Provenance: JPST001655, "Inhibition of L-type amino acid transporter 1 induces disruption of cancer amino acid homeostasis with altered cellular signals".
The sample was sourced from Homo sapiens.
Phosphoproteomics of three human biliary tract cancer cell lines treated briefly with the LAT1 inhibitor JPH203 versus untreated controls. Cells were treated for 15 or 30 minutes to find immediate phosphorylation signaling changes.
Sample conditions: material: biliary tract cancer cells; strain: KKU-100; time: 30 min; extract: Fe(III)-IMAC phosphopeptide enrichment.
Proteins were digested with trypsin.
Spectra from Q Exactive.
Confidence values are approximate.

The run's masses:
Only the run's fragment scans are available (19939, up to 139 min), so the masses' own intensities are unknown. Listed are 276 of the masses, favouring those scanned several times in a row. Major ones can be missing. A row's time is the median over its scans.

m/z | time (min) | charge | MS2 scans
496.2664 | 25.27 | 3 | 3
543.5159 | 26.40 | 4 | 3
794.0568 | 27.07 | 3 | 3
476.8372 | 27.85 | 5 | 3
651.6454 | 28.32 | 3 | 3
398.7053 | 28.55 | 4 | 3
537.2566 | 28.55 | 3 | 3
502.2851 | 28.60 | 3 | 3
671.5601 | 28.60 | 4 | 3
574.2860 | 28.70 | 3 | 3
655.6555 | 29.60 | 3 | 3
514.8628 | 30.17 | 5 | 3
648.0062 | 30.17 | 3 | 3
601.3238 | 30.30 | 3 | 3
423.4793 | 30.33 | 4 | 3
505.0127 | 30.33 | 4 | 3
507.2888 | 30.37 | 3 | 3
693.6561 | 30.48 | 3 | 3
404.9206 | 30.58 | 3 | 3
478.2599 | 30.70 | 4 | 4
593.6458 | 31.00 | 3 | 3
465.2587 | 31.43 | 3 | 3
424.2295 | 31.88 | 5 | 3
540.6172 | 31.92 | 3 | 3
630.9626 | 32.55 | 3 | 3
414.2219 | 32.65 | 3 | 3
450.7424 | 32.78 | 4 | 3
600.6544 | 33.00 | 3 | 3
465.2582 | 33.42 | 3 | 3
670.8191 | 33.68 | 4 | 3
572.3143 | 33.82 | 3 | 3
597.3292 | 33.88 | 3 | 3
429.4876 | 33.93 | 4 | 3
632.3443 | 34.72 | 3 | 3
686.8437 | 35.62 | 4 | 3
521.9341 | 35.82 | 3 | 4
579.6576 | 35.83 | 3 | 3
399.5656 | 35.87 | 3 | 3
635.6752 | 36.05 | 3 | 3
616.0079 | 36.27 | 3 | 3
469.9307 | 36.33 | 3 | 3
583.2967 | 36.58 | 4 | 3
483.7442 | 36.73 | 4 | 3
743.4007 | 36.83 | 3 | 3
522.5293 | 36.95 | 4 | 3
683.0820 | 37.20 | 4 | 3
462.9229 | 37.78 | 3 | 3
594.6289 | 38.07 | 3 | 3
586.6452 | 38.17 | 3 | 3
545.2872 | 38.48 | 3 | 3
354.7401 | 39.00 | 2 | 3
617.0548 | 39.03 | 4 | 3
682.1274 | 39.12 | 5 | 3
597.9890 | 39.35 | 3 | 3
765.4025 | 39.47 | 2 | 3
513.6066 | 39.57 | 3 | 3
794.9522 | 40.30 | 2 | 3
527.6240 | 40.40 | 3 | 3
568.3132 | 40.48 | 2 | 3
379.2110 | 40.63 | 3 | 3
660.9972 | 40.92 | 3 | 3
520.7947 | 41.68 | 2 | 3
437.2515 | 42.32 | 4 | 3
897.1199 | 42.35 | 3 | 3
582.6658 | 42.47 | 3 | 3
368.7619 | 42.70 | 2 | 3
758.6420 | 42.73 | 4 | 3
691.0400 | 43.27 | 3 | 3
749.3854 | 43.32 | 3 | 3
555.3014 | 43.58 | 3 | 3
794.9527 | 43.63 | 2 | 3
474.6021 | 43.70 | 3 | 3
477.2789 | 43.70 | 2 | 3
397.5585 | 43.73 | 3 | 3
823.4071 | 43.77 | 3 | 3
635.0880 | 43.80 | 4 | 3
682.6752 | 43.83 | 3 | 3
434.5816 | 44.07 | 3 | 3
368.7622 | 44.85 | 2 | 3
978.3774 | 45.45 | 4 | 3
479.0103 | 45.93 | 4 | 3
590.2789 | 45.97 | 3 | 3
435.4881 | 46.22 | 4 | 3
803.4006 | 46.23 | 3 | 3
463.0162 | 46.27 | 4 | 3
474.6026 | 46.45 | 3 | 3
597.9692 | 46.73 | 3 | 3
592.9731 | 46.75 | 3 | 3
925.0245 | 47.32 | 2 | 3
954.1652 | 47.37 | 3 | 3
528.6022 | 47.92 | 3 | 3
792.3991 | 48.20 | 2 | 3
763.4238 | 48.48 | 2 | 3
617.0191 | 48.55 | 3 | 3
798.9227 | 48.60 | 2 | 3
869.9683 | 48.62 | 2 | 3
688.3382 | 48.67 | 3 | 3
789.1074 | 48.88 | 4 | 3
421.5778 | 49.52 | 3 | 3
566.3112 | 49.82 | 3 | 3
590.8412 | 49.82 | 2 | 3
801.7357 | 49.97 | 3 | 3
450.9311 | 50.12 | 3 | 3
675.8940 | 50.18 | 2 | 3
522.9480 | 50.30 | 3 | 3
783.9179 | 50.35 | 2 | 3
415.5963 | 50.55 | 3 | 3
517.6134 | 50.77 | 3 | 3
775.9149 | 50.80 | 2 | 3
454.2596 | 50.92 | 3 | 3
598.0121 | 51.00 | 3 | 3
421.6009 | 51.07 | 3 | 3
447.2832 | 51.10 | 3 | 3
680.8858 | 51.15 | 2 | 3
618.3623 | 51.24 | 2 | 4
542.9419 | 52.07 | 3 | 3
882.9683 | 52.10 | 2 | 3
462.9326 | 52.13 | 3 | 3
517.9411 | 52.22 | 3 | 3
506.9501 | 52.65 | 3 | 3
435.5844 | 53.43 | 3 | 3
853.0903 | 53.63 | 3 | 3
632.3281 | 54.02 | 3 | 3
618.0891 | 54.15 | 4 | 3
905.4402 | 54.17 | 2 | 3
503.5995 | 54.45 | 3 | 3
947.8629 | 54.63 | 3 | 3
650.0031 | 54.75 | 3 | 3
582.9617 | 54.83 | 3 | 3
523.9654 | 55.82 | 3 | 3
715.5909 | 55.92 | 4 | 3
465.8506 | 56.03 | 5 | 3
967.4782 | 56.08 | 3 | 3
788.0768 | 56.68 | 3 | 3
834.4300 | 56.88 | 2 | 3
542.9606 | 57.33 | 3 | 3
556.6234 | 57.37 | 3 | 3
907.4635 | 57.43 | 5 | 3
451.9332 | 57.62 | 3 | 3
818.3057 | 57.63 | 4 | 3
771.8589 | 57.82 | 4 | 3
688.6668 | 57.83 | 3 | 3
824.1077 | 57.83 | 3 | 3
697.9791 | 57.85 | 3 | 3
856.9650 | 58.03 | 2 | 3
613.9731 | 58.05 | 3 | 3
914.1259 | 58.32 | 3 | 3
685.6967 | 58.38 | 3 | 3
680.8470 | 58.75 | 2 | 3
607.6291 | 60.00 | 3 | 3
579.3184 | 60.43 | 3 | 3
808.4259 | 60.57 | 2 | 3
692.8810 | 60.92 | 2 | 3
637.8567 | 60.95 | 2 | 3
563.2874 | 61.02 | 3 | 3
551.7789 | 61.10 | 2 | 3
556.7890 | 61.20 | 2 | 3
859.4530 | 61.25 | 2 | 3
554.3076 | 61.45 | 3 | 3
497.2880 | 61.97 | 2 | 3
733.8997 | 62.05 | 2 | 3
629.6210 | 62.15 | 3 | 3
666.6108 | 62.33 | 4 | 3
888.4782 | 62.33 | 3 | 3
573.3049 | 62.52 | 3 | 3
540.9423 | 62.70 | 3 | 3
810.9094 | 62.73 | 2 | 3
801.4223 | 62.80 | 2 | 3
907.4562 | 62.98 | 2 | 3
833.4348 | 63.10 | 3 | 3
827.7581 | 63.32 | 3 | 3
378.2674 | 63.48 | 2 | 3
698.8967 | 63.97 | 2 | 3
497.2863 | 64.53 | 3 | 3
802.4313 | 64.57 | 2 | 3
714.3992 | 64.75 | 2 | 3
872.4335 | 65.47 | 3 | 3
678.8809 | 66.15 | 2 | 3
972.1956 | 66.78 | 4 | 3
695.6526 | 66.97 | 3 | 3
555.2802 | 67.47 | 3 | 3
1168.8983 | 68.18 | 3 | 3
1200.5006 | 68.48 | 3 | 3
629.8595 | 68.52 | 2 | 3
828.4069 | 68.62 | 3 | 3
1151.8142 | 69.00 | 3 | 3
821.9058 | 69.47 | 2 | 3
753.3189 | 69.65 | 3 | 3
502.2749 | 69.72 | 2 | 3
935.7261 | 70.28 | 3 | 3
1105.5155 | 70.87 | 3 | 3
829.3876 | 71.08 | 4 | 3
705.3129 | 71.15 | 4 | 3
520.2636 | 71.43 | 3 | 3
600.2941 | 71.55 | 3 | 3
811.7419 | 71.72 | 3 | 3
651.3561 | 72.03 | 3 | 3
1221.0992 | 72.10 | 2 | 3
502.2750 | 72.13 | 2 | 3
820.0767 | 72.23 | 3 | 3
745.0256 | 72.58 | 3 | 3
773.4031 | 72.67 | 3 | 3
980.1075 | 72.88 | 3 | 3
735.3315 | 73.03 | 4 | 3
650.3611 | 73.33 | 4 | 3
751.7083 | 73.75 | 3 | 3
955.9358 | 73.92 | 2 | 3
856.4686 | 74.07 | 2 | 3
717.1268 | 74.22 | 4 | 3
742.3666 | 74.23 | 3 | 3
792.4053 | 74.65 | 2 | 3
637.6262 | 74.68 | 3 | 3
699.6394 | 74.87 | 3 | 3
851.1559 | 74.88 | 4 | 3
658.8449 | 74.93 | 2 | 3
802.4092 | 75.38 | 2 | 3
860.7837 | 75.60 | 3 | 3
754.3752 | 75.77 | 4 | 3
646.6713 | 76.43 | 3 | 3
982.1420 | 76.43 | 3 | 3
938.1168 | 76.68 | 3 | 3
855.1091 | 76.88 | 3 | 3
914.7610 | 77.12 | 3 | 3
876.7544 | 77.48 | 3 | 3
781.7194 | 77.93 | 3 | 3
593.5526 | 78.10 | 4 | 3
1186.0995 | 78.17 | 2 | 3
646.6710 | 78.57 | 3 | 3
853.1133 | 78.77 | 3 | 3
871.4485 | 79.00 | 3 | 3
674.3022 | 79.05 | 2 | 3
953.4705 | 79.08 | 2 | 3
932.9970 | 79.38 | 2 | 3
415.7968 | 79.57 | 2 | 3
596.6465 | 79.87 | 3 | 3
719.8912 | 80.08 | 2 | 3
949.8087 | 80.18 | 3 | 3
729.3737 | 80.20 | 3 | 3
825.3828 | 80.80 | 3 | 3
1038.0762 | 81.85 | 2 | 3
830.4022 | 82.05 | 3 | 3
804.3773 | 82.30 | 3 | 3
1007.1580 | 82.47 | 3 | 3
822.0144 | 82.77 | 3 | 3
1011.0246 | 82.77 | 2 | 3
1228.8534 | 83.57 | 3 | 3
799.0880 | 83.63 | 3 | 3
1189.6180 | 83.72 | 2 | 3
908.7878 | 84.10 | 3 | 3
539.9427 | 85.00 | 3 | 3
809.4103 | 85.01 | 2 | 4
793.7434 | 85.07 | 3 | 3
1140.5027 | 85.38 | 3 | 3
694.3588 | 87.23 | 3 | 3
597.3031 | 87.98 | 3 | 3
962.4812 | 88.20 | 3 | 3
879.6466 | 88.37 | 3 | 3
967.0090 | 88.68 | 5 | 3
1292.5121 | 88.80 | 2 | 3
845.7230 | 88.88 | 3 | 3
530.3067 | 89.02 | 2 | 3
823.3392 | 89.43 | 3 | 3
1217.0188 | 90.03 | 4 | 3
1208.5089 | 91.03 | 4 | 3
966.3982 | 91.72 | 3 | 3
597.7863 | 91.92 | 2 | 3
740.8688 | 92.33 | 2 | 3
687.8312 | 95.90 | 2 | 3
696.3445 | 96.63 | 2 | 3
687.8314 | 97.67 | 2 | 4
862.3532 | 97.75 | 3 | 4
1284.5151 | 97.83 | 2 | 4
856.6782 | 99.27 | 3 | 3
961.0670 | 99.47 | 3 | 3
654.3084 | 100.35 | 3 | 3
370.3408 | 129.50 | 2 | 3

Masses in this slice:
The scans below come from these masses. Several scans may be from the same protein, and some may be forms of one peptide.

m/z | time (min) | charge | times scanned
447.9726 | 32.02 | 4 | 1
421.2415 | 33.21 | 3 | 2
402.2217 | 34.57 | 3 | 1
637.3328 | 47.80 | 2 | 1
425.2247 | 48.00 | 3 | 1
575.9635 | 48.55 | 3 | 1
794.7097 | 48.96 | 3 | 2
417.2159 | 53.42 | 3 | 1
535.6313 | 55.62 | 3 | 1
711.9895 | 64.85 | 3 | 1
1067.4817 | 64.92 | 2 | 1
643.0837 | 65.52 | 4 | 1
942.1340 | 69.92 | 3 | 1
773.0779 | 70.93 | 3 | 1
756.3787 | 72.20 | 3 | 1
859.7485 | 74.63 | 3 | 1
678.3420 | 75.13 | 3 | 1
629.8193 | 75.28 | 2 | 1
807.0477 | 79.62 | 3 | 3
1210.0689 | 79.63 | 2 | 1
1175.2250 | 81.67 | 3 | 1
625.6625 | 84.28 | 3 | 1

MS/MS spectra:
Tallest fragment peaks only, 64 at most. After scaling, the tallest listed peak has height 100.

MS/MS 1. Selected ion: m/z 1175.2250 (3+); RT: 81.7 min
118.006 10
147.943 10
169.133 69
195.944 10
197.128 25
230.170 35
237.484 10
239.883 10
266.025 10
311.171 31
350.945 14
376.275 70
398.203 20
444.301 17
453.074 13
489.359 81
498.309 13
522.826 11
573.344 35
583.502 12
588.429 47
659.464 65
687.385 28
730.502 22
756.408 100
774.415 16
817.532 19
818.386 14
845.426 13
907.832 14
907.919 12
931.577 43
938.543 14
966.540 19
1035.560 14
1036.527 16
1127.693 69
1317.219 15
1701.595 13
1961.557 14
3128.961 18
Best hit: unidentified

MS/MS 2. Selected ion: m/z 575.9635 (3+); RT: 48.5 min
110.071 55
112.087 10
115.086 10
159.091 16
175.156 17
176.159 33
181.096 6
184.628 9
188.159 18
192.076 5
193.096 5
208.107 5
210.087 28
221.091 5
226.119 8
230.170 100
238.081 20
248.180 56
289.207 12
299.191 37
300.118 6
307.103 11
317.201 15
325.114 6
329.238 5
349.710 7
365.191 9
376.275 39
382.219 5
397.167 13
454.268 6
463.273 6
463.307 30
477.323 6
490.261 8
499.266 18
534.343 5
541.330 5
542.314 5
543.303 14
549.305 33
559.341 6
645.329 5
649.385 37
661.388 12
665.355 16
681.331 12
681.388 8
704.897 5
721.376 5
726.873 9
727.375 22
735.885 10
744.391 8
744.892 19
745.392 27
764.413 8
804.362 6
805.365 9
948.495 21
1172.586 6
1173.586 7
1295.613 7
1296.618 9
Best hit: [+229.1629]-S[+79.9663]PQRPSDWSK[+229.1629]
Confidence: medium
Other possibilities: [+229.1629]-SPQRPS[+79.9663]DWSK[+229.1629], very low
Too few site-determining ions to place the modification firmly.
Ions assigned (first sequence): immonium R-NH3 at 112.087, immonium W at 159.091, tag ion at 230.170, internal-PSD at 300.118, y(1) at 376.275, internal-PQR at 382.219, b(1) at 397.167, y(2) at 463.307, b(7)-H3PO4²⁺ at 490.261, p-H3PO4³⁺ at 543.303, y(3) at 649.385, y(9)²⁺ at 665.355, internal-PQRPSD at 681.331, y(4) at 764.413, y(6) at 948.495

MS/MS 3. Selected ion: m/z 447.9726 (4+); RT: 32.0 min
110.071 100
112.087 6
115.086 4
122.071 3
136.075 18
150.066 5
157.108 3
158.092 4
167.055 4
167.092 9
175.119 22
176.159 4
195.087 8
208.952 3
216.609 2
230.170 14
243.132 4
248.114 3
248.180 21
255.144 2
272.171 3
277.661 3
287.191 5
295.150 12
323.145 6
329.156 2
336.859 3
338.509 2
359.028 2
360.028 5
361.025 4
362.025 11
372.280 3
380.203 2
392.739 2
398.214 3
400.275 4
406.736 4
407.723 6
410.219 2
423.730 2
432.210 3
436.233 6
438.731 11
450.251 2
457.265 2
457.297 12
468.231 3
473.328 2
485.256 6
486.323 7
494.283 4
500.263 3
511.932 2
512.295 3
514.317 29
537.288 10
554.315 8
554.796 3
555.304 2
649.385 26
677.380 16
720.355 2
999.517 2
Best hit: [+229.1629]-GLGGYHGAGHPS[+79.9663]GRR via the M+1 peak
Confidence: high
Ions assigned: immonium H at 110.071, immonium R-NH3 at 112.087, immonium Y at 136.075, y(1)-H2O at 157.108, y(1)-NH3 at 158.092, internal-HG-CO at 167.092, y(1) at 175.119, internal-HG at 195.087, tag ion at 230.170, y(5)-H3PO4²⁺ at 277.661, b(1) at 287.191, internal-HGAG at 323.145, a(2) at 372.280, b(2) at 400.275, b(6)²⁺ at 407.723, y(8)-H3PO4²⁺ at 410.219, b(7)²⁺ at 436.233, y(9)-H3PO4²⁺ at 438.731, y(4)-H3PO4 at 457.265, b(3) at 457.297, a(4) at 486.323, b(9)²⁺ at 500.263, b(4) at 514.317, y(5)-H3PO4 at 554.315, a(5) at 649.385, b(5) at 677.380, b(9) at 999.517

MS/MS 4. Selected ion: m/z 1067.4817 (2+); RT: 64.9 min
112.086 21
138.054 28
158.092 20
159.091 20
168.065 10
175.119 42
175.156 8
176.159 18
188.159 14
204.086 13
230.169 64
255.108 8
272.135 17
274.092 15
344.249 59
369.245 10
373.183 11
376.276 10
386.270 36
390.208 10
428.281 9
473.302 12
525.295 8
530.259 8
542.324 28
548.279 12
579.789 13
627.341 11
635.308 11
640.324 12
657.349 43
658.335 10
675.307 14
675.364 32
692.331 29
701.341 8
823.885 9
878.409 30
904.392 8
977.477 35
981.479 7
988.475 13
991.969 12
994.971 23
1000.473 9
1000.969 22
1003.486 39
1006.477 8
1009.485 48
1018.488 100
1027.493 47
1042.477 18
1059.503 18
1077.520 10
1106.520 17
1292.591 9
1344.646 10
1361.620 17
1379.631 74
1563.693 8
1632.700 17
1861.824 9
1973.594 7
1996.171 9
Best hit: [+229.1629]-RSSDS[+79.9663]WEVWGSASTNR
Confidence: medium
Other possibilities: [+229.1629]-RSS[+79.9663]DSWEVWGSASTNR, very low
Too few site-determining ions to place the modification firmly.
Ions assigned (first sequence): immonium R-NH3 at 112.086, y(1)-NH3 at 158.092, immonium W at 159.091, y(1) at 175.119, tag ion at 230.169, y(2)-NH3 at 272.135, y(3)-NH3 at 373.183, b(1) at 386.270, y(3) at 390.208, b(2) at 473.302, b(3)-H2O at 542.324, y(5) at 548.279, b(8)-H3PO4²⁺ at 579.789, y(6) at 635.308, b(4)-H2O at 657.349, b(4)-NH3 at 658.335, y(7)-NH3 at 675.307, b(4) at 675.364, y(7) at 692.331, b(10)-H3PO4²⁺ at 701.341, b(13)-H3PO4²⁺ at 823.885, y(8) at 878.409, y(9) at 977.477, p-H3PO4²⁺ at 1018.488, b(7)-H3PO4 at 1059.503, y(10) at 1106.520, y(11) at 1292.591, b(9)-H3PO4 at 1344.646, y(12)-H3PO4 at 1361.620

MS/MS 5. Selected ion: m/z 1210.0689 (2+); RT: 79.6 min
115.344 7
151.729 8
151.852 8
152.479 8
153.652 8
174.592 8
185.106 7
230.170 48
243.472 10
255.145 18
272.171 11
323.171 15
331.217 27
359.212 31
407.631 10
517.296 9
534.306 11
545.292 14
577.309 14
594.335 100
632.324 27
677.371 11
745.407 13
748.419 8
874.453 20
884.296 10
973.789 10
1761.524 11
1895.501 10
Best hit: [+229.1629]-EWSLESSPAQNWT[+79.9663]PPQPR
Confidence: medium
Other possibilities: [+229.1629]-EWSLESS[+79.9663]PAQNWTPPQPR, very low
Too few site-determining ions to place the modification firmly.
Ions assigned (first sequence): tag ion at 230.170, y(2)-NH3 at 255.145, y(2) at 272.171, internal-PPQ at 323.171, a(1) at 331.217, b(1) at 359.212, a(2) at 517.296, b(2) at 545.292, y(5)-NH3 at 577.309, y(5) at 594.335, b(3) at 632.324, y(6)-H3PO4 at 677.371, b(4) at 745.407, b(5) at 874.453

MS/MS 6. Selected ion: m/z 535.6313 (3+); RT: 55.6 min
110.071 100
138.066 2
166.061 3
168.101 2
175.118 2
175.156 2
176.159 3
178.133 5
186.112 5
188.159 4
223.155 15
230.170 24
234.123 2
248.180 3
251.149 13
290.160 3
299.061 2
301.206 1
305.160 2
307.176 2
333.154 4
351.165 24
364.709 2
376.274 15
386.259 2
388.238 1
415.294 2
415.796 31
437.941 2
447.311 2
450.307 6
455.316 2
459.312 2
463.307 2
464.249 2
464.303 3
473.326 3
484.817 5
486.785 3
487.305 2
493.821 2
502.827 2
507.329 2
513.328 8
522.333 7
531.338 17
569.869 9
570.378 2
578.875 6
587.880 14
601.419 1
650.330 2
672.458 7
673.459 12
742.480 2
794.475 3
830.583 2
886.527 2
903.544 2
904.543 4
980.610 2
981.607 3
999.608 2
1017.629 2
Best hit: [+229.1629]-AY[+79.9663]C[+57.0215]APK[+229.1629]K[+229.1629]
Confidence: very low
Ions assigned: tag ion at 230.170, b(1) at 301.206, y(1) at 376.274, y(3)²⁺ at 415.796, y(3) at 830.583

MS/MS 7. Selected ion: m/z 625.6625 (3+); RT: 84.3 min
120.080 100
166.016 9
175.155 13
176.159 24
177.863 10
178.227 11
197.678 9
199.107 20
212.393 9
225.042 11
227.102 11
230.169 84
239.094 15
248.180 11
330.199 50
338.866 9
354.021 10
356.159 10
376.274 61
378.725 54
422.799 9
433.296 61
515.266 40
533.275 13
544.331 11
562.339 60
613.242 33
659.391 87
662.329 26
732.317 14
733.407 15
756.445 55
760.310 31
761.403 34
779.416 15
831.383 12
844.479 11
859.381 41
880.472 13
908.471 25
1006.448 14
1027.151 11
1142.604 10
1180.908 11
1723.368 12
Best hit: [+229.1629]-ST[+79.9663]DFVFIPPEGK[+229.1629]
Confidence: medium
Other possibilities: [+229.1629]-S[+79.9663]TDFVFIPPEGK[+229.1629], very low
Too few site-determining ions to place the modification firmly.
Ions assigned (first sequence): immonium F at 120.080, internal-PE-CO at 199.107, internal-PE at 227.102, tag ion at 230.169, y(4)²⁺ at 330.199, y(1) at 376.274, y(5)²⁺ at 378.725, y(2) at 433.296, b(3)-H3PO4 at 515.266, y(3)-H2O at 544.331, y(3) at 562.339, b(3) at 613.242, y(4) at 659.391, b(4)-H3PO4 at 662.329, a(4) at 732.317, y(5) at 756.445, b(4) at 760.310, b(5)-H3PO4 at 761.403, a(5) at 831.383, b(5) at 859.381, b(6)-H3PO4 at 908.471, b(6) at 1006.448

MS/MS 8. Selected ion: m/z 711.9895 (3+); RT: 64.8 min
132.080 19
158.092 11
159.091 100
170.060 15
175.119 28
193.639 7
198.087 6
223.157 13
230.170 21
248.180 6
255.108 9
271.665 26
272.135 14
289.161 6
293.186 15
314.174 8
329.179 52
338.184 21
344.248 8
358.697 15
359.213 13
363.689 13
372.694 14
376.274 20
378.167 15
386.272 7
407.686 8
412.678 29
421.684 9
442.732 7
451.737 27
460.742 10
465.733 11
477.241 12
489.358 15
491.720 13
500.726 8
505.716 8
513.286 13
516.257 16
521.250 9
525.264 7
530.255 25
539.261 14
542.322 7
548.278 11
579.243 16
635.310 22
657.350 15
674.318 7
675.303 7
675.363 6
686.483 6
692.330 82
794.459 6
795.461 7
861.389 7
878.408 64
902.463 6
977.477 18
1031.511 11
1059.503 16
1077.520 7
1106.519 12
Best hit: [+229.1629]-RSS[+79.9663]DSWEVWGSASTNR
Confidence: medium
Other possibilities: [+229.1629]-RS[+79.9663]SDSWEVWGSASTNR, very low
Too few site-determining ions to place the modification firmly.
Ions assigned (first sequence): y(1)-NH3 at 158.092, immonium W at 159.091, y(1) at 175.119, b(1)²⁺ at 193.639, tag ion at 230.170, b(3)-H3PO4²⁺ at 271.665, y(2)-NH3 at 272.135, y(2) at 289.161, b(4)-H3PO4²⁺ at 329.179, b(5)-H3PO4²⁺ at 372.694, b(4)²⁺ at 378.167, b(1) at 386.272, b(5)-H2O²⁺ at 412.678, b(5)²⁺ at 421.684, b(6)-H3PO4²⁺ at 465.733, y(4) at 477.241, b(6)-H2O²⁺ at 505.716, b(7)-H3PO4²⁺ at 530.255, b(3)-H3PO4 at 542.322, y(5) at 548.278, b(7)²⁺ at 579.243, y(6) at 635.310, b(4)-H3PO4 at 657.350, y(7)-H2O at 674.318, y(7)-NH3 at 675.303, y(7) at 692.330, y(8)-NH3 at 861.389, y(8) at 878.408, y(9) at 977.477, b(7)-H3PO4 at 1059.503, y(10) at 1106.519

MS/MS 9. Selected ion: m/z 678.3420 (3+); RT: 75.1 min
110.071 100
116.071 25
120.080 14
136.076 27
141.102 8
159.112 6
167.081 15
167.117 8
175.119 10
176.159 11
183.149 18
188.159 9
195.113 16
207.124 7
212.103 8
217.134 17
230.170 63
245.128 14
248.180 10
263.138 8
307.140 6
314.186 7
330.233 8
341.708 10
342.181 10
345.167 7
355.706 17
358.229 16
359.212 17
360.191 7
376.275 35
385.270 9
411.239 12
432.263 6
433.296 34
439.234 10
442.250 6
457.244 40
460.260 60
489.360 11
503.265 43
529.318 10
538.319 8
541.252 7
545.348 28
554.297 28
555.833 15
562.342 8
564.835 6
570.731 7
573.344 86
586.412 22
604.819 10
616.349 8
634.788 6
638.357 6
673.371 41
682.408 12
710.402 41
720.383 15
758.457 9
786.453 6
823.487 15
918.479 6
Best hit: [+229.1629]-ETIHLPASS[+79.9663]PHPPPFP
Confidence: medium
Other possibilities: [+229.1629]-ETIHLPAS[+79.9663]SPHPPPFP, very low
Too few site-determining ions to place the modification firmly.
Ions assigned (first sequence): immonium H at 110.071, y(1) at 116.071, immonium F at 120.080, internal-PP-CO at 167.117, internal-PP at 195.113, tag ion at 230.170, y(2)-H2O at 245.128, y(2) at 263.138, y(3)-H2O at 342.181, b(4)²⁺ at 355.706, b(1) at 359.212, y(3) at 360.191, a(2) at 432.263, y(4)-H2O at 439.234, b(2)-H2O at 442.250, y(4) at 457.244, b(2) at 460.260, a(3) at 545.348, y(5) at 554.297, b(3) at 573.344, a(4) at 682.408, b(4) at 710.402, b(5) at 823.487

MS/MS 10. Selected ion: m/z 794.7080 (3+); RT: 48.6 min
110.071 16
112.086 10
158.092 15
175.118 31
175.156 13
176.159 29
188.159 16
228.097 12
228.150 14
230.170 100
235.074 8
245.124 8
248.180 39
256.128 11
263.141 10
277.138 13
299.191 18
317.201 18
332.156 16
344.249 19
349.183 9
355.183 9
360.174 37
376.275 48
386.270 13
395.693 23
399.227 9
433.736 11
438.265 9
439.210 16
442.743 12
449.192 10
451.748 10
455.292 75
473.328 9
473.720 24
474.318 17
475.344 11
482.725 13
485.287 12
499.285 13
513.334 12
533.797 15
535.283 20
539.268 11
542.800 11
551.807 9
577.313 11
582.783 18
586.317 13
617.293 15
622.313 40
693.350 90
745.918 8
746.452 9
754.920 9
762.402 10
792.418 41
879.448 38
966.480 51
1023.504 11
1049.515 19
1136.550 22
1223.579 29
Best hit: [+229.1629]-RS[+79.9663]PSASSLSSM[+15.9949]SSVASSVSSR
Confidence: high
Ions assigned: immonium R-NH3 at 112.086, y(1)-NH3 at 158.092, y(1) at 175.118, b(2)-H3PO4²⁺ at 228.150, tag ion at 230.170, internal-SM[+15.9949] at 235.074, y(2)-NH3 at 245.124, internal-PSA at 256.128, b(2)²⁺ at 277.138, y(3)-NH3 at 332.156, y(3) at 349.183, b(4)-H2O²⁺ at 360.174, b(1) at 386.270, b(5)-H2O²⁺ at 395.693, b(6)-H3PO4²⁺ at 399.227, b(6)-H2O²⁺ at 439.210, b(7)-H3PO4²⁺ at 442.743, b(2)-H3PO4 at 455.292, b(7)-H2O²⁺ at 482.725, b(8)-H3PO4²⁺ at 499.285, y(5) at 535.283, b(8)-H2O²⁺ at 539.268, b(9)-H3PO4²⁺ at 542.800, b(9)-H2O²⁺ at 582.783, b(10)-H3PO4²⁺ at 586.317, y(6) at 622.313, y(7) at 693.350, y(8) at 792.418, y(9) at 879.448, y(10) at 966.480, y(11)-CH4SO at 1049.515, y(12)-CH4SO at 1136.550, y(13)-CH4SO at 1223.579

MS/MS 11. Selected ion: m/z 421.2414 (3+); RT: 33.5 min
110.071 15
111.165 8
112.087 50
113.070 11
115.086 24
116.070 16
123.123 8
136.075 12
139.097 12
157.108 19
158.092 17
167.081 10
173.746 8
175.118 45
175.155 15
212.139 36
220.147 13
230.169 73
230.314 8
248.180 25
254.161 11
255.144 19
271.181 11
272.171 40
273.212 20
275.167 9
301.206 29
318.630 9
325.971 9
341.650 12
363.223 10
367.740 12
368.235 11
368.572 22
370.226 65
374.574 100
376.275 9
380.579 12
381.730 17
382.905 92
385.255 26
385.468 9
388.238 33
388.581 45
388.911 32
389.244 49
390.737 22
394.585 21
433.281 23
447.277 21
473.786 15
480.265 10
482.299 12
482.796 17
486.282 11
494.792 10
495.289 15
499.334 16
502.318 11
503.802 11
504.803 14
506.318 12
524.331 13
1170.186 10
Best hit: [+229.1629]-AS[+79.9663]PRRLPR
Confidence: high
Ions assigned: immonium R-NH3 at 112.087, y(1)-H2O at 157.108, y(1)-NH3 at 158.092, y(1) at 175.118, tag ion at 230.169, y(2)-H2O at 254.161, y(2)-NH3 at 255.144, y(4)²⁺ at 271.181, y(2) at 272.171, a(1) at 273.212, b(1) at 301.206, b(2)-H3PO4 at 370.226, y(3) at 385.255, p-H3PO4³⁺ at 388.581, y(6)-NH3²⁺ at 389.244, y(4)-NH3 at 524.331

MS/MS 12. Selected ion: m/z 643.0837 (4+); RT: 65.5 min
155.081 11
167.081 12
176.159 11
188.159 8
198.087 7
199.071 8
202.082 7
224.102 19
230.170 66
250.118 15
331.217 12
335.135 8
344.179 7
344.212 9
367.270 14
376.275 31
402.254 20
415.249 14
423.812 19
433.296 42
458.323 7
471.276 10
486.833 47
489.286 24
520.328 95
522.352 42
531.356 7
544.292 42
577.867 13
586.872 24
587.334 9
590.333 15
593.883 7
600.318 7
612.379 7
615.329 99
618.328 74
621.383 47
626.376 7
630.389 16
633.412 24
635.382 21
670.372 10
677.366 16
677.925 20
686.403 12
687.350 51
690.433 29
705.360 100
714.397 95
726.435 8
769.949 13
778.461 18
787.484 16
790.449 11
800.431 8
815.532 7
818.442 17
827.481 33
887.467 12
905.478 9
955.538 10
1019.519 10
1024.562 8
Best hit: [+229.1629]-TASESISNLS[+79.9663]EAGS[+79.9663]IK[+229.1629]K[+229.1629]
Confidence: high
Ions assigned: tag ion at 230.170, b(1) at 331.217, y(2)²⁺ at 367.270, y(1) at 376.275, b(2) at 402.254, y(3)²⁺ at 423.812, y(4)-H3PO4²⁺ at 458.323, b(3)-H2O at 471.276, y(5)-H3PO4²⁺ at 486.833, b(3) at 489.286, y(6)-H3PO4²⁺ at 522.352, y(7)-H3PO4²⁺ at 586.872, a(4) at 590.333, b(4)-H2O at 600.318, b(4) at 618.328, y(8)-H3PO4²⁺ at 670.372, a(5) at 677.366, b(5)-H2O at 687.350, b(5) at 705.360, a(6) at 790.449, b(6)-H2O at 800.431, b(6) at 818.442, b(7)-H2O at 887.467, b(7) at 905.478, b(8) at 1019.519

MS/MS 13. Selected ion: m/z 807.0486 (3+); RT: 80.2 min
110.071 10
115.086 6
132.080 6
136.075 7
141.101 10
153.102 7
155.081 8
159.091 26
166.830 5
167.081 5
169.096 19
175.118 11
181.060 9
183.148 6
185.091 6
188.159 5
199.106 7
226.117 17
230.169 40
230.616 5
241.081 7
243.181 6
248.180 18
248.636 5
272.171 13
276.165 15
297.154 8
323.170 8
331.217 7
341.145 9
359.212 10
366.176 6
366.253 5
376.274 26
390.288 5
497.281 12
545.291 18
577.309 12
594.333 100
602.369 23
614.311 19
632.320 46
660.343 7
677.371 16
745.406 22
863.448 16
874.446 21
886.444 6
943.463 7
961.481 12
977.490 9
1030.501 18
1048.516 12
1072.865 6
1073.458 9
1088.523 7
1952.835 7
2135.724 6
Best hit: [+229.1629]-EWSLESSPAQNWT[+79.9663]PPQPR
Confidence: high
Ions assigned: internal-PA-CO at 141.101, immonium W at 159.091, internal-SP-H2O at 167.081, internal-PA at 169.096, y(1) at 175.118, internal-SP at 185.091, internal-PQ at 226.117, tag ion at 230.169, y(2) at 272.171, internal-PAQ at 297.154, internal-PPQ at 323.170, a(1) at 331.217, b(1) at 359.212, y(4) at 497.281, b(2) at 545.291, y(5)-NH3 at 577.309, y(5) at 594.333, b(3)-H2O at 614.311, b(3) at 632.320, y(6)-H3PO4 at 677.371, b(4) at 745.406, y(7)-H3PO4 at 863.448, b(5) at 874.446, b(6)-H2O at 943.463, b(6) at 961.481, y(8)-H3PO4 at 977.490, b(7)-H2O at 1030.501, b(7) at 1048.516

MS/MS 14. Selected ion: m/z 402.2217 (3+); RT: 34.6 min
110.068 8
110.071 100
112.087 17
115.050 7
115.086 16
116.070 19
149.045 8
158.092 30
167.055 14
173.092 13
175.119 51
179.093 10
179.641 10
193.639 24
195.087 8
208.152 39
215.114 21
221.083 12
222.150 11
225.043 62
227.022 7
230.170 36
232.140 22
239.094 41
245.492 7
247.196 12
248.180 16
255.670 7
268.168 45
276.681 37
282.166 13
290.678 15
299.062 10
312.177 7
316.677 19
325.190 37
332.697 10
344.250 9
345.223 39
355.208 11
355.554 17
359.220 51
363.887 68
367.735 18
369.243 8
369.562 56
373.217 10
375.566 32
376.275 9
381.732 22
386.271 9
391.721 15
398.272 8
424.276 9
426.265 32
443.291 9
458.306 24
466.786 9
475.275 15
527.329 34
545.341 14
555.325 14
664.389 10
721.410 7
Best hit: [+229.1629]-RGHS[+79.9663]LLGR
Confidence: high
Ions assigned: immonium H at 110.071, immonium R-NH3 at 112.087, y(1)-NH3 at 158.092, y(1) at 175.119, b(1)²⁺ at 193.639, internal-GH at 195.087, y(2)-NH3 at 215.114, b(2)²⁺ at 222.150, tag ion at 230.170, y(2) at 232.140, b(3)-NH3²⁺ at 282.166, b(3)²⁺ at 290.678, b(4)-H3PO4²⁺ at 325.190, y(6)-H3PO4²⁺ at 332.697, y(3) at 345.223, p-H3PO4³⁺ at 369.562, b(5)-H3PO4²⁺ at 381.732, b(1) at 386.271, b(2)-NH3 at 426.265, b(2) at 443.291, y(4) at 458.306, b(7)-H3PO4²⁺ at 466.786, y(5)-H3PO4 at 527.329, y(6)-H3PO4 at 664.389, y(7)-H3PO4 at 721.410

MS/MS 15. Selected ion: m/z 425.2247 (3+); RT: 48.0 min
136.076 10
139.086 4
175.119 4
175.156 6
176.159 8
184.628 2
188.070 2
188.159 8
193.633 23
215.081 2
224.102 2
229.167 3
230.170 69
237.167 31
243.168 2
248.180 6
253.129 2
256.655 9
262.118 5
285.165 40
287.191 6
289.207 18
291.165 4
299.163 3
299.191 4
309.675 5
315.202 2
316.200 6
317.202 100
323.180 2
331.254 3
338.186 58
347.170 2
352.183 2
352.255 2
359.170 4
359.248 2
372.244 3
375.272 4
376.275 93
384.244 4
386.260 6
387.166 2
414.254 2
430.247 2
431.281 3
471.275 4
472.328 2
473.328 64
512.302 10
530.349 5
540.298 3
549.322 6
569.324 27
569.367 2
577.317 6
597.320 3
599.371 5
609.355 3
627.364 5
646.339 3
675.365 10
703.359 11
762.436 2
Best hit: [+229.1629]-SPYS[+79.9663]GPK[+229.1629]
Confidence: high
Ions assigned: immonium Y at 136.076, tag ion at 230.170, y(2)²⁺ at 237.167, a(1) at 289.207, b(1) at 317.202, y(1)-NH3 at 359.248, y(1) at 376.275, a(2) at 386.260, b(2) at 414.254, y(6)-H3PO4²⁺ at 430.247, y(2) at 473.328, y(3) at 530.349, a(3) at 549.322, b(3) at 577.317, y(4)-H3PO4 at 599.371, b(4)-H3PO4 at 646.339, b(5)-H3PO4 at 703.359, y(5)-H3PO4 at 762.436

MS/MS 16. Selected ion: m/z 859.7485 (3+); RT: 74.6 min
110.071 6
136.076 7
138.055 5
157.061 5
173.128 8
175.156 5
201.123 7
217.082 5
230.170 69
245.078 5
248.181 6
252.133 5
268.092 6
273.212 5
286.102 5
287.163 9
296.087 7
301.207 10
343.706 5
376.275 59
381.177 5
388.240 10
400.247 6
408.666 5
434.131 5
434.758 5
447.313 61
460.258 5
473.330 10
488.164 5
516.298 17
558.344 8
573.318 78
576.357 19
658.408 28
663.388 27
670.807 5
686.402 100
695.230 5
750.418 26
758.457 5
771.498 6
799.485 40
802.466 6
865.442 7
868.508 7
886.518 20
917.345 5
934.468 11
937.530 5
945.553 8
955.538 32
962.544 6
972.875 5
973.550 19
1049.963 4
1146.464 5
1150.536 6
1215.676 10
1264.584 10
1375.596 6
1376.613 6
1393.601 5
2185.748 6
Best hit: [+229.1629]-ASQGLLSSIENSES[+79.9663]DSSEAK[+229.1629]
Confidence: fairly high
Other possibilities: [+229.1629]-ASQGLLSSIENS[+79.9663]ESDSSEAK[+229.1629], very low
Too few site-determining ions to place the modification firmly.
Ions assigned (first sequence): internal-LS-CO at 173.128, internal-LS at 201.123, internal-SE at 217.082, tag ion at 230.170, a(1) at 273.212, b(1) at 301.207, y(1) at 376.275, b(2) at 388.240, y(2) at 447.313, b(3) at 516.298, y(3)-H2O at 558.344, b(4) at 573.318, y(3) at 576.357, a(5) at 658.408, y(4) at 663.388, b(5) at 686.402, y(5) at 750.418, b(6) at 799.485, y(6) at 865.442, b(7)-H2O at 868.508, b(7) at 886.518, y(7)-H3PO4 at 934.468, a(8) at 945.553, b(8)-H2O at 955.538, b(8) at 973.550, y(9)-H3PO4 at 1150.536, b(10) at 1215.676, y(10)-H3PO4 at 1264.584

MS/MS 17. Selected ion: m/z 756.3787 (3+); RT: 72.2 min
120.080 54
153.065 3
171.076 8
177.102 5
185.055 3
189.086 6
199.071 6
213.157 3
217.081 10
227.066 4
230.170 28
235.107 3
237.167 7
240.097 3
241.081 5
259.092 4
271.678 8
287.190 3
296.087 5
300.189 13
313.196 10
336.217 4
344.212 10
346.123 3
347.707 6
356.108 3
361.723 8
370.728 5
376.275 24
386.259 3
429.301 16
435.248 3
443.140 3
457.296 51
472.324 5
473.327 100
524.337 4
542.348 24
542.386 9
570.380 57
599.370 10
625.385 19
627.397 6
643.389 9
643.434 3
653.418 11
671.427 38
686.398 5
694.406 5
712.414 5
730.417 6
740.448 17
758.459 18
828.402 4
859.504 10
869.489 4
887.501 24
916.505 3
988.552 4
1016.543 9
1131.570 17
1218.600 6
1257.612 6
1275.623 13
Best hit: [+229.1629]-GGQLS[+79.9663]PVC[+57.0215]NGGIM[+15.9949]TPPK[+229.1629]
Confidence: fairly high
Ions assigned: tag ion at 230.170, y(2)²⁺ at 237.167, b(1) at 287.190, y(4)²⁺ at 336.217, b(2) at 344.212, y(1) at 376.275, y(2) at 473.327, y(3) at 570.380, y(4)-H2O at 653.418, y(4) at 671.427

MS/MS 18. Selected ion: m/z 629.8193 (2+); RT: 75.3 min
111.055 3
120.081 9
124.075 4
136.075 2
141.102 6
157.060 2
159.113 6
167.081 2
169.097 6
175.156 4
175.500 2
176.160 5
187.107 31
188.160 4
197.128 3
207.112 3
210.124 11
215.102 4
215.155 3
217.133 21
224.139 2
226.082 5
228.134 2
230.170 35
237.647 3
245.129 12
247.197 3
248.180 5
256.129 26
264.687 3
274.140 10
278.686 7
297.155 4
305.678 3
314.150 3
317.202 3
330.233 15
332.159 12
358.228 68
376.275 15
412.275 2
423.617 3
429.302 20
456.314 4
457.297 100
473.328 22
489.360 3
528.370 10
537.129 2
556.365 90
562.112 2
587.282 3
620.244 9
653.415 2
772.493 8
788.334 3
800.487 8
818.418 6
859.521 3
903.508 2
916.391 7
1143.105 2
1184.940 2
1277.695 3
Best hit: [+229.1629]-QVVPFS[+79.9663]SSV
Confidence: low
Other possibilities: [+229.1629]-QVVPFSS[+79.9663]SV, very low; [+229.1629]-QVVPFSSS[+79.9663]V, very low
Too few site-determining ions to place the modification firmly.
Ions assigned (first sequence): immonium F at 120.081, y(2)-H2O at 187.107, internal-VP at 197.128, internal-PF-CO at 217.133, tag ion at 230.170, internal-PF at 245.129, y(3)-H2O at 274.140, a(1) at 330.233, b(1) at 358.228, a(2) at 429.302, b(2) at 457.297, a(3) at 528.370, b(3) at 556.365, b(4) at 653.415, a(5) at 772.493, b(5) at 800.487

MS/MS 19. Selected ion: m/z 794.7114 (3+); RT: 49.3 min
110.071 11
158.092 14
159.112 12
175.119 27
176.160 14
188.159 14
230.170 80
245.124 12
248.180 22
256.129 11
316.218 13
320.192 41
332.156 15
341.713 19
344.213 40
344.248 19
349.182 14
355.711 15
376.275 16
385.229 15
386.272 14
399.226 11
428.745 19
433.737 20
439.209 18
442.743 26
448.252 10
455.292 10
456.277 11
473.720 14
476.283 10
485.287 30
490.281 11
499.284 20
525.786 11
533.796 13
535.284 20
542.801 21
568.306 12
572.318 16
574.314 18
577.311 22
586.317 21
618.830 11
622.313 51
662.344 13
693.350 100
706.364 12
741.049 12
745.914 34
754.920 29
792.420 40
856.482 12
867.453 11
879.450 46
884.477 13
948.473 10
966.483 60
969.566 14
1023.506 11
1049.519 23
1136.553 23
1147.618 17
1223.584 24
The same precursor as scan 10. A modification may sit on another residue here, which would move the fragments between the two sites. The peaks in common include that scan's y(1), y(3), y(5), y(6), y(7), y(8), y(9) and y(10).
Best hit: [+229.1629]-RSPS[+79.9663]ASSLSSM[+15.9949]SSVASSVSSR
Confidence: medium
Other possibilities: [+229.1629]-RS[+79.9663]PSASSLSSM[+15.9949]SSVASSVSSR, very low
Too few site-determining ions to place the modification firmly.
Ions assigned (first sequence): y(1)-NH3 at 158.092, y(1) at 175.119, tag ion at 230.170, y(2)-NH3 at 245.124, b(4)-H3PO4²⁺ at 320.192, y(3)-NH3 at 332.156, y(3) at 349.182, b(5)-H3PO4²⁺ at 355.711, b(1) at 386.272, b(6)-H3PO4²⁺ at 399.226, b(6)-H2O²⁺ at 439.209, b(7)-H3PO4²⁺ at 442.743, y(4) at 448.252, b(2)-H2O at 455.292, b(2)-NH3 at 456.277, b(8)-H3PO4²⁺ at 499.284, y(5) at 535.284, b(9)-H3PO4²⁺ at 542.801, b(10)-H3PO4²⁺ at 586.317, y(6) at 622.313, y(7) at 693.350, y(8) at 792.420, y(9) at 879.450, b(7)-H3PO4 at 884.477, y(10)-H2O at 948.473, y(10) at 966.483, y(11)-CH4SO at 1049.519, y(12)-CH4SO at 1136.553, y(13)-CH4SO at 1223.584

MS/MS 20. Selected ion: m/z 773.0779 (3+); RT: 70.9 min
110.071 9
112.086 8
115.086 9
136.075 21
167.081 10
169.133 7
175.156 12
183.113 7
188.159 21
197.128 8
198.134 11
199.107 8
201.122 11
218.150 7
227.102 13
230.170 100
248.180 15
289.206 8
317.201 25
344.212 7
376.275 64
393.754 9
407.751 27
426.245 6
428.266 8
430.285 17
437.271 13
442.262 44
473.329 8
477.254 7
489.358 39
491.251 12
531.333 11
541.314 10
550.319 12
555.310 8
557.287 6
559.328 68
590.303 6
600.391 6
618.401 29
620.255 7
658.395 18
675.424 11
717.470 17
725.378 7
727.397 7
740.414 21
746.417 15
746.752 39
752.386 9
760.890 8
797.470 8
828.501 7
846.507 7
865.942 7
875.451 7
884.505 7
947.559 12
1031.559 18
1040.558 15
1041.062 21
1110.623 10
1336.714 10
Best hit: [+229.1629]-SLEVRS[+79.9663]PEYTEVELK[+229.1629]
Confidence: high
Ions assigned: immonium R-NH3 at 112.086, immonium Y at 136.075, internal-PE-CO at 199.107, internal-PE at 227.102, tag ion at 230.170, a(1) at 289.206, b(1) at 317.201, y(1) at 376.275, b(5)²⁺ at 407.751, b(2) at 430.285, b(6)-H3PO4²⁺ at 442.262, y(2) at 489.358, b(6)²⁺ at 491.251, a(3) at 531.333, b(3)-H2O at 541.314, b(8)-H3PO4²⁺ at 555.310, b(3) at 559.328, y(3)-H2O at 600.391, y(3) at 618.401, internal-PEYTE at 620.255, b(4) at 658.395, y(4) at 717.470, p-H3PO4³⁺ at 740.414, b(5)-NH3 at 797.470, y(5)-H2O at 828.501, y(5) at 846.507, b(13)-H3PO4²⁺ at 865.942, y(6) at 947.559, y(7) at 1110.623, y(9) at 1336.714

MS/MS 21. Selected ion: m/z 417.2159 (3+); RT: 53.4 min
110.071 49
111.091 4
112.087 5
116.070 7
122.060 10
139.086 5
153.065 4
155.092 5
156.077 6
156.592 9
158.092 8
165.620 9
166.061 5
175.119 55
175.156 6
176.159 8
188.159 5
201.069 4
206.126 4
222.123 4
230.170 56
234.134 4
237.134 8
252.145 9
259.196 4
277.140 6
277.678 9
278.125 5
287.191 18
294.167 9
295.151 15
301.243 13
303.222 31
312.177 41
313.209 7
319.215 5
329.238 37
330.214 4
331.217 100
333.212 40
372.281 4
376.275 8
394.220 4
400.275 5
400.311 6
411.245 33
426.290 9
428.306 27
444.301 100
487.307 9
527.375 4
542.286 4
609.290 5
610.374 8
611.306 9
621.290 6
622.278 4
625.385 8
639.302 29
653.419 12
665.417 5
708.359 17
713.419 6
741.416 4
Best hit: [+229.1629]-TLPS[+79.9663]MVHR
Confidence: high
Ions assigned: immonium H at 110.071, immonium R-NH3 at 112.087, y(2)²⁺ at 156.592, y(1)-NH3 at 158.092, y(1) at 175.119, y(3)²⁺ at 206.126, tag ion at 230.170, internal-VH at 237.134, y(2)-H2O at 294.167, y(2)-NH3 at 295.151, a(1) at 303.222, y(2) at 312.177, b(1) at 331.217, y(3)-NH3 at 394.220, y(3) at 411.245, b(2)-H2O at 426.290, b(2) at 444.301, y(4) at 542.286, b(4)-H3PO4 at 610.374, y(5)-H3PO4 at 611.306, b(5)-H3PO4 at 741.416

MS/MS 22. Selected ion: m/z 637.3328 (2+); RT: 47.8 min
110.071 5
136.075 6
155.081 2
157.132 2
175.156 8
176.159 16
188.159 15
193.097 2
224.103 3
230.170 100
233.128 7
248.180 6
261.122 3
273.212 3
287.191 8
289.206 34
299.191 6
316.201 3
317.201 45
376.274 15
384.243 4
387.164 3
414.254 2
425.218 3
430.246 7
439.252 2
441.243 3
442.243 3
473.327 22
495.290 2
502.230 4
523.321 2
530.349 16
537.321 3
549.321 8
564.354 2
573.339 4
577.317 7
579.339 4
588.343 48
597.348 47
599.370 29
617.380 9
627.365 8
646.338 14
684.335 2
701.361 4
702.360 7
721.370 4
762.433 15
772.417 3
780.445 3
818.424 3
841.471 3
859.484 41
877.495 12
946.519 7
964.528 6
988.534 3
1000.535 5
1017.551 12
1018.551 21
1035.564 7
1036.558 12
The same neutral mass as scan 15, in a different charge state and at about the same time. The peaks in common include scan 15's b(1), b(2), b(3), y(1), y(2) and y(3).
Best hit: [+229.1629]-SPYS[+79.9663]GPK[+229.1629]
Confidence: high
Ions assigned: immonium Y at 136.075, internal-GP at 155.081, tag ion at 230.170, internal-PY-CO at 233.128, internal-PY at 261.122, a(1) at 289.206, b(1) at 317.201, y(1) at 376.274, b(2) at 414.254, y(6)-H3PO4²⁺ at 430.246, y(2) at 473.327, y(3) at 530.349, a(3) at 549.321, b(3) at 577.317, p-H3PO4²⁺ at 588.343, y(4)-H3PO4 at 599.370, b(4)-H3PO4 at 646.338, y(5)-H3PO4 at 762.433, y(6)-H3PO4 at 859.484

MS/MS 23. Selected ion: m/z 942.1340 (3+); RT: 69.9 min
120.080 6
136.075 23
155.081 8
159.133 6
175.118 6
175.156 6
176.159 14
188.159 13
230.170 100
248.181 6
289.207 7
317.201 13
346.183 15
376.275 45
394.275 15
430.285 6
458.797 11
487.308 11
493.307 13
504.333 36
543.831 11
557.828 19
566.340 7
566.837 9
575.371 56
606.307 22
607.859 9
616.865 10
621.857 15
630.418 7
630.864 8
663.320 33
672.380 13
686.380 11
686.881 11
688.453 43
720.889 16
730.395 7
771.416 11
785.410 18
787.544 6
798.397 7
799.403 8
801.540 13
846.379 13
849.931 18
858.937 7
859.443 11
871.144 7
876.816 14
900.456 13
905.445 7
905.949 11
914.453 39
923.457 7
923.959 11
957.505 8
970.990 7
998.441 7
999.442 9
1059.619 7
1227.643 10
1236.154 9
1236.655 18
Best hit: [+229.1629]-SLK[+229.1629]ES[+79.9663]EQES[+79.9663]EEEILAQK[+229.1629]
Confidence: high
Ions assigned: tag ion at 230.170, a(1) at 289.207, b(1) at 317.201, y(1) at 376.275, b(3)²⁺ at 394.275, b(2) at 430.285, b(4)²⁺ at 458.797, y(2)-NH3 at 487.308, b(5)-H3PO4²⁺ at 493.307, y(2) at 504.333, b(6)-H3PO4²⁺ at 557.828, y(3) at 575.371, b(7)-H3PO4²⁺ at 621.857, b(8)-H3PO4²⁺ at 686.380, b(8)-H3PO4²⁺ iso1 at 686.881, y(4) at 688.453, b(3) at 787.544, y(5) at 801.540, y(7) at 1059.619

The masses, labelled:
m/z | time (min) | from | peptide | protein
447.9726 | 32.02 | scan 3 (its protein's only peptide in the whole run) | [+229.1629]-GLGGYHGAGHPS[+79.9663]GRR via the M+1 peak | PKD2 (rests on one peptide)
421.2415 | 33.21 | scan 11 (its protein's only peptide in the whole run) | [+229.1629]-AS[+79.9663]PRRLPR | SSR1 (rests on one peptide)
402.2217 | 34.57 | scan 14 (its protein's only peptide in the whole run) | [+229.1629]-RGHS[+79.9663]LLGR | FBXO44 (rests on one peptide)
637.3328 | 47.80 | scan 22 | [+229.1629]-SPYS[+79.9663]GPK[+229.1629] | RBM39
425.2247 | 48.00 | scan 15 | [+229.1629]-SPYS[+79.9663]GPK[+229.1629] | RBM39
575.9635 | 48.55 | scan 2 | [+229.1629]-S[+79.9663]PQRPSDWSK[+229.1629] (site uncertain) | RIF1
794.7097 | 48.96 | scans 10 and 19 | [+229.1629]-RS[+79.9663]PSASSLSSM[+15.9949]SSVASSVSSR | CLIP1
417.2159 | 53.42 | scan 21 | [+229.1629]-TLPS[+79.9663]MVHR | ARFGAP1
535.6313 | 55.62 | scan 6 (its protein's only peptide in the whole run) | [+229.1629]-AY[+79.9663]C[+57.0215]APK[+229.1629]K[+229.1629] (only a guess) | OXSR1, if the peptide is right (rests on one peptide)
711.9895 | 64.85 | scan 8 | [+229.1629]-RSS[+79.9663]DSWEVWGSASTNR (site uncertain) | ARFGAP1
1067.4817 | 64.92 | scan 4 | [+229.1629]-RSSDS[+79.9663]WEVWGSASTNR (site uncertain) | ARFGAP1
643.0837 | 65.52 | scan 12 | [+229.1629]-TASESISNLS[+79.9663]EAGS[+79.9663]IK[+229.1629]K[+229.1629] | CLIP1
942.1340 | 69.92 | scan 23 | [+229.1629]-SLK[+229.1629]ES[+79.9663]EQES[+79.9663]EEEILAQK[+229.1629] | HIRIP3
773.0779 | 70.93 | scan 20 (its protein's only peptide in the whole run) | [+229.1629]-SLEVRS[+79.9663]PEYTEVELK[+229.1629] | RBM20 (rests on one peptide)
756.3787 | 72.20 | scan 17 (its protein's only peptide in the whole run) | [+229.1629]-GGQLS[+79.9663]PVC[+57.0215]NGGIM[+15.9949]TPPK[+229.1629] | CCNE2 (rests on one peptide)
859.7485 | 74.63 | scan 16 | [+229.1629]-ASQGLLSSIENSES[+79.9663]DSSEAK[+229.1629] (site uncertain) | RIF1
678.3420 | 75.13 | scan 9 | [+229.1629]-ETIHLPASS[+79.9663]PHPPPFP (site uncertain) | GDA
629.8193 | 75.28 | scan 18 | [+229.1629]-QVVPFS[+79.9663]SSV (site uncertain) | GDA (or a close relative)
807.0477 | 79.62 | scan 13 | [+229.1629]-EWSLESSPAQNWT[+79.9663]PPQPR | ARFGAP1
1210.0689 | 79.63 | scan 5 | [+229.1629]-EWSLESSPAQNWT[+79.9663]PPQPR (site uncertain) | ARFGAP1
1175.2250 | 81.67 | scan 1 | unknown | -
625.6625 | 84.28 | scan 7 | [+229.1629]-ST[+79.9663]DFVFIPPEGK[+229.1629] (site uncertain) | RIF1

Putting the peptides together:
- Scans 2, 7 and 16: 3 peptides of Telomere-associated protein RIF1 (RIF1, Q5UIP0). These scans cover residues 782-791, 1046-1057 and 1541-1560 of its 2472 residues.
- Scans 4, 5, 8, 13 and 21: 3 peptides of ADP-ribosylation factor GTPase-activating protein 1 (ARFGAP1, Q8N6T3). These scans cover residues 123-148 and 359-374 of its 406 residues.
- Scans 9 and 18: 2 peptides of Isoform 3 of Guanine deaminase (GDA, Q9Y2T3-3). These scans cover residues 446-454 and 456-471 of its 471 residues. 1 of the peptides could also come from a close relative.
- Scans 10, 12 and 19: 2 peptides of CAP-Gly domain-containing linker protein 1 (CLIP1, P30622). These scans cover residues 191-207 and 309-329 of its 1438 residues.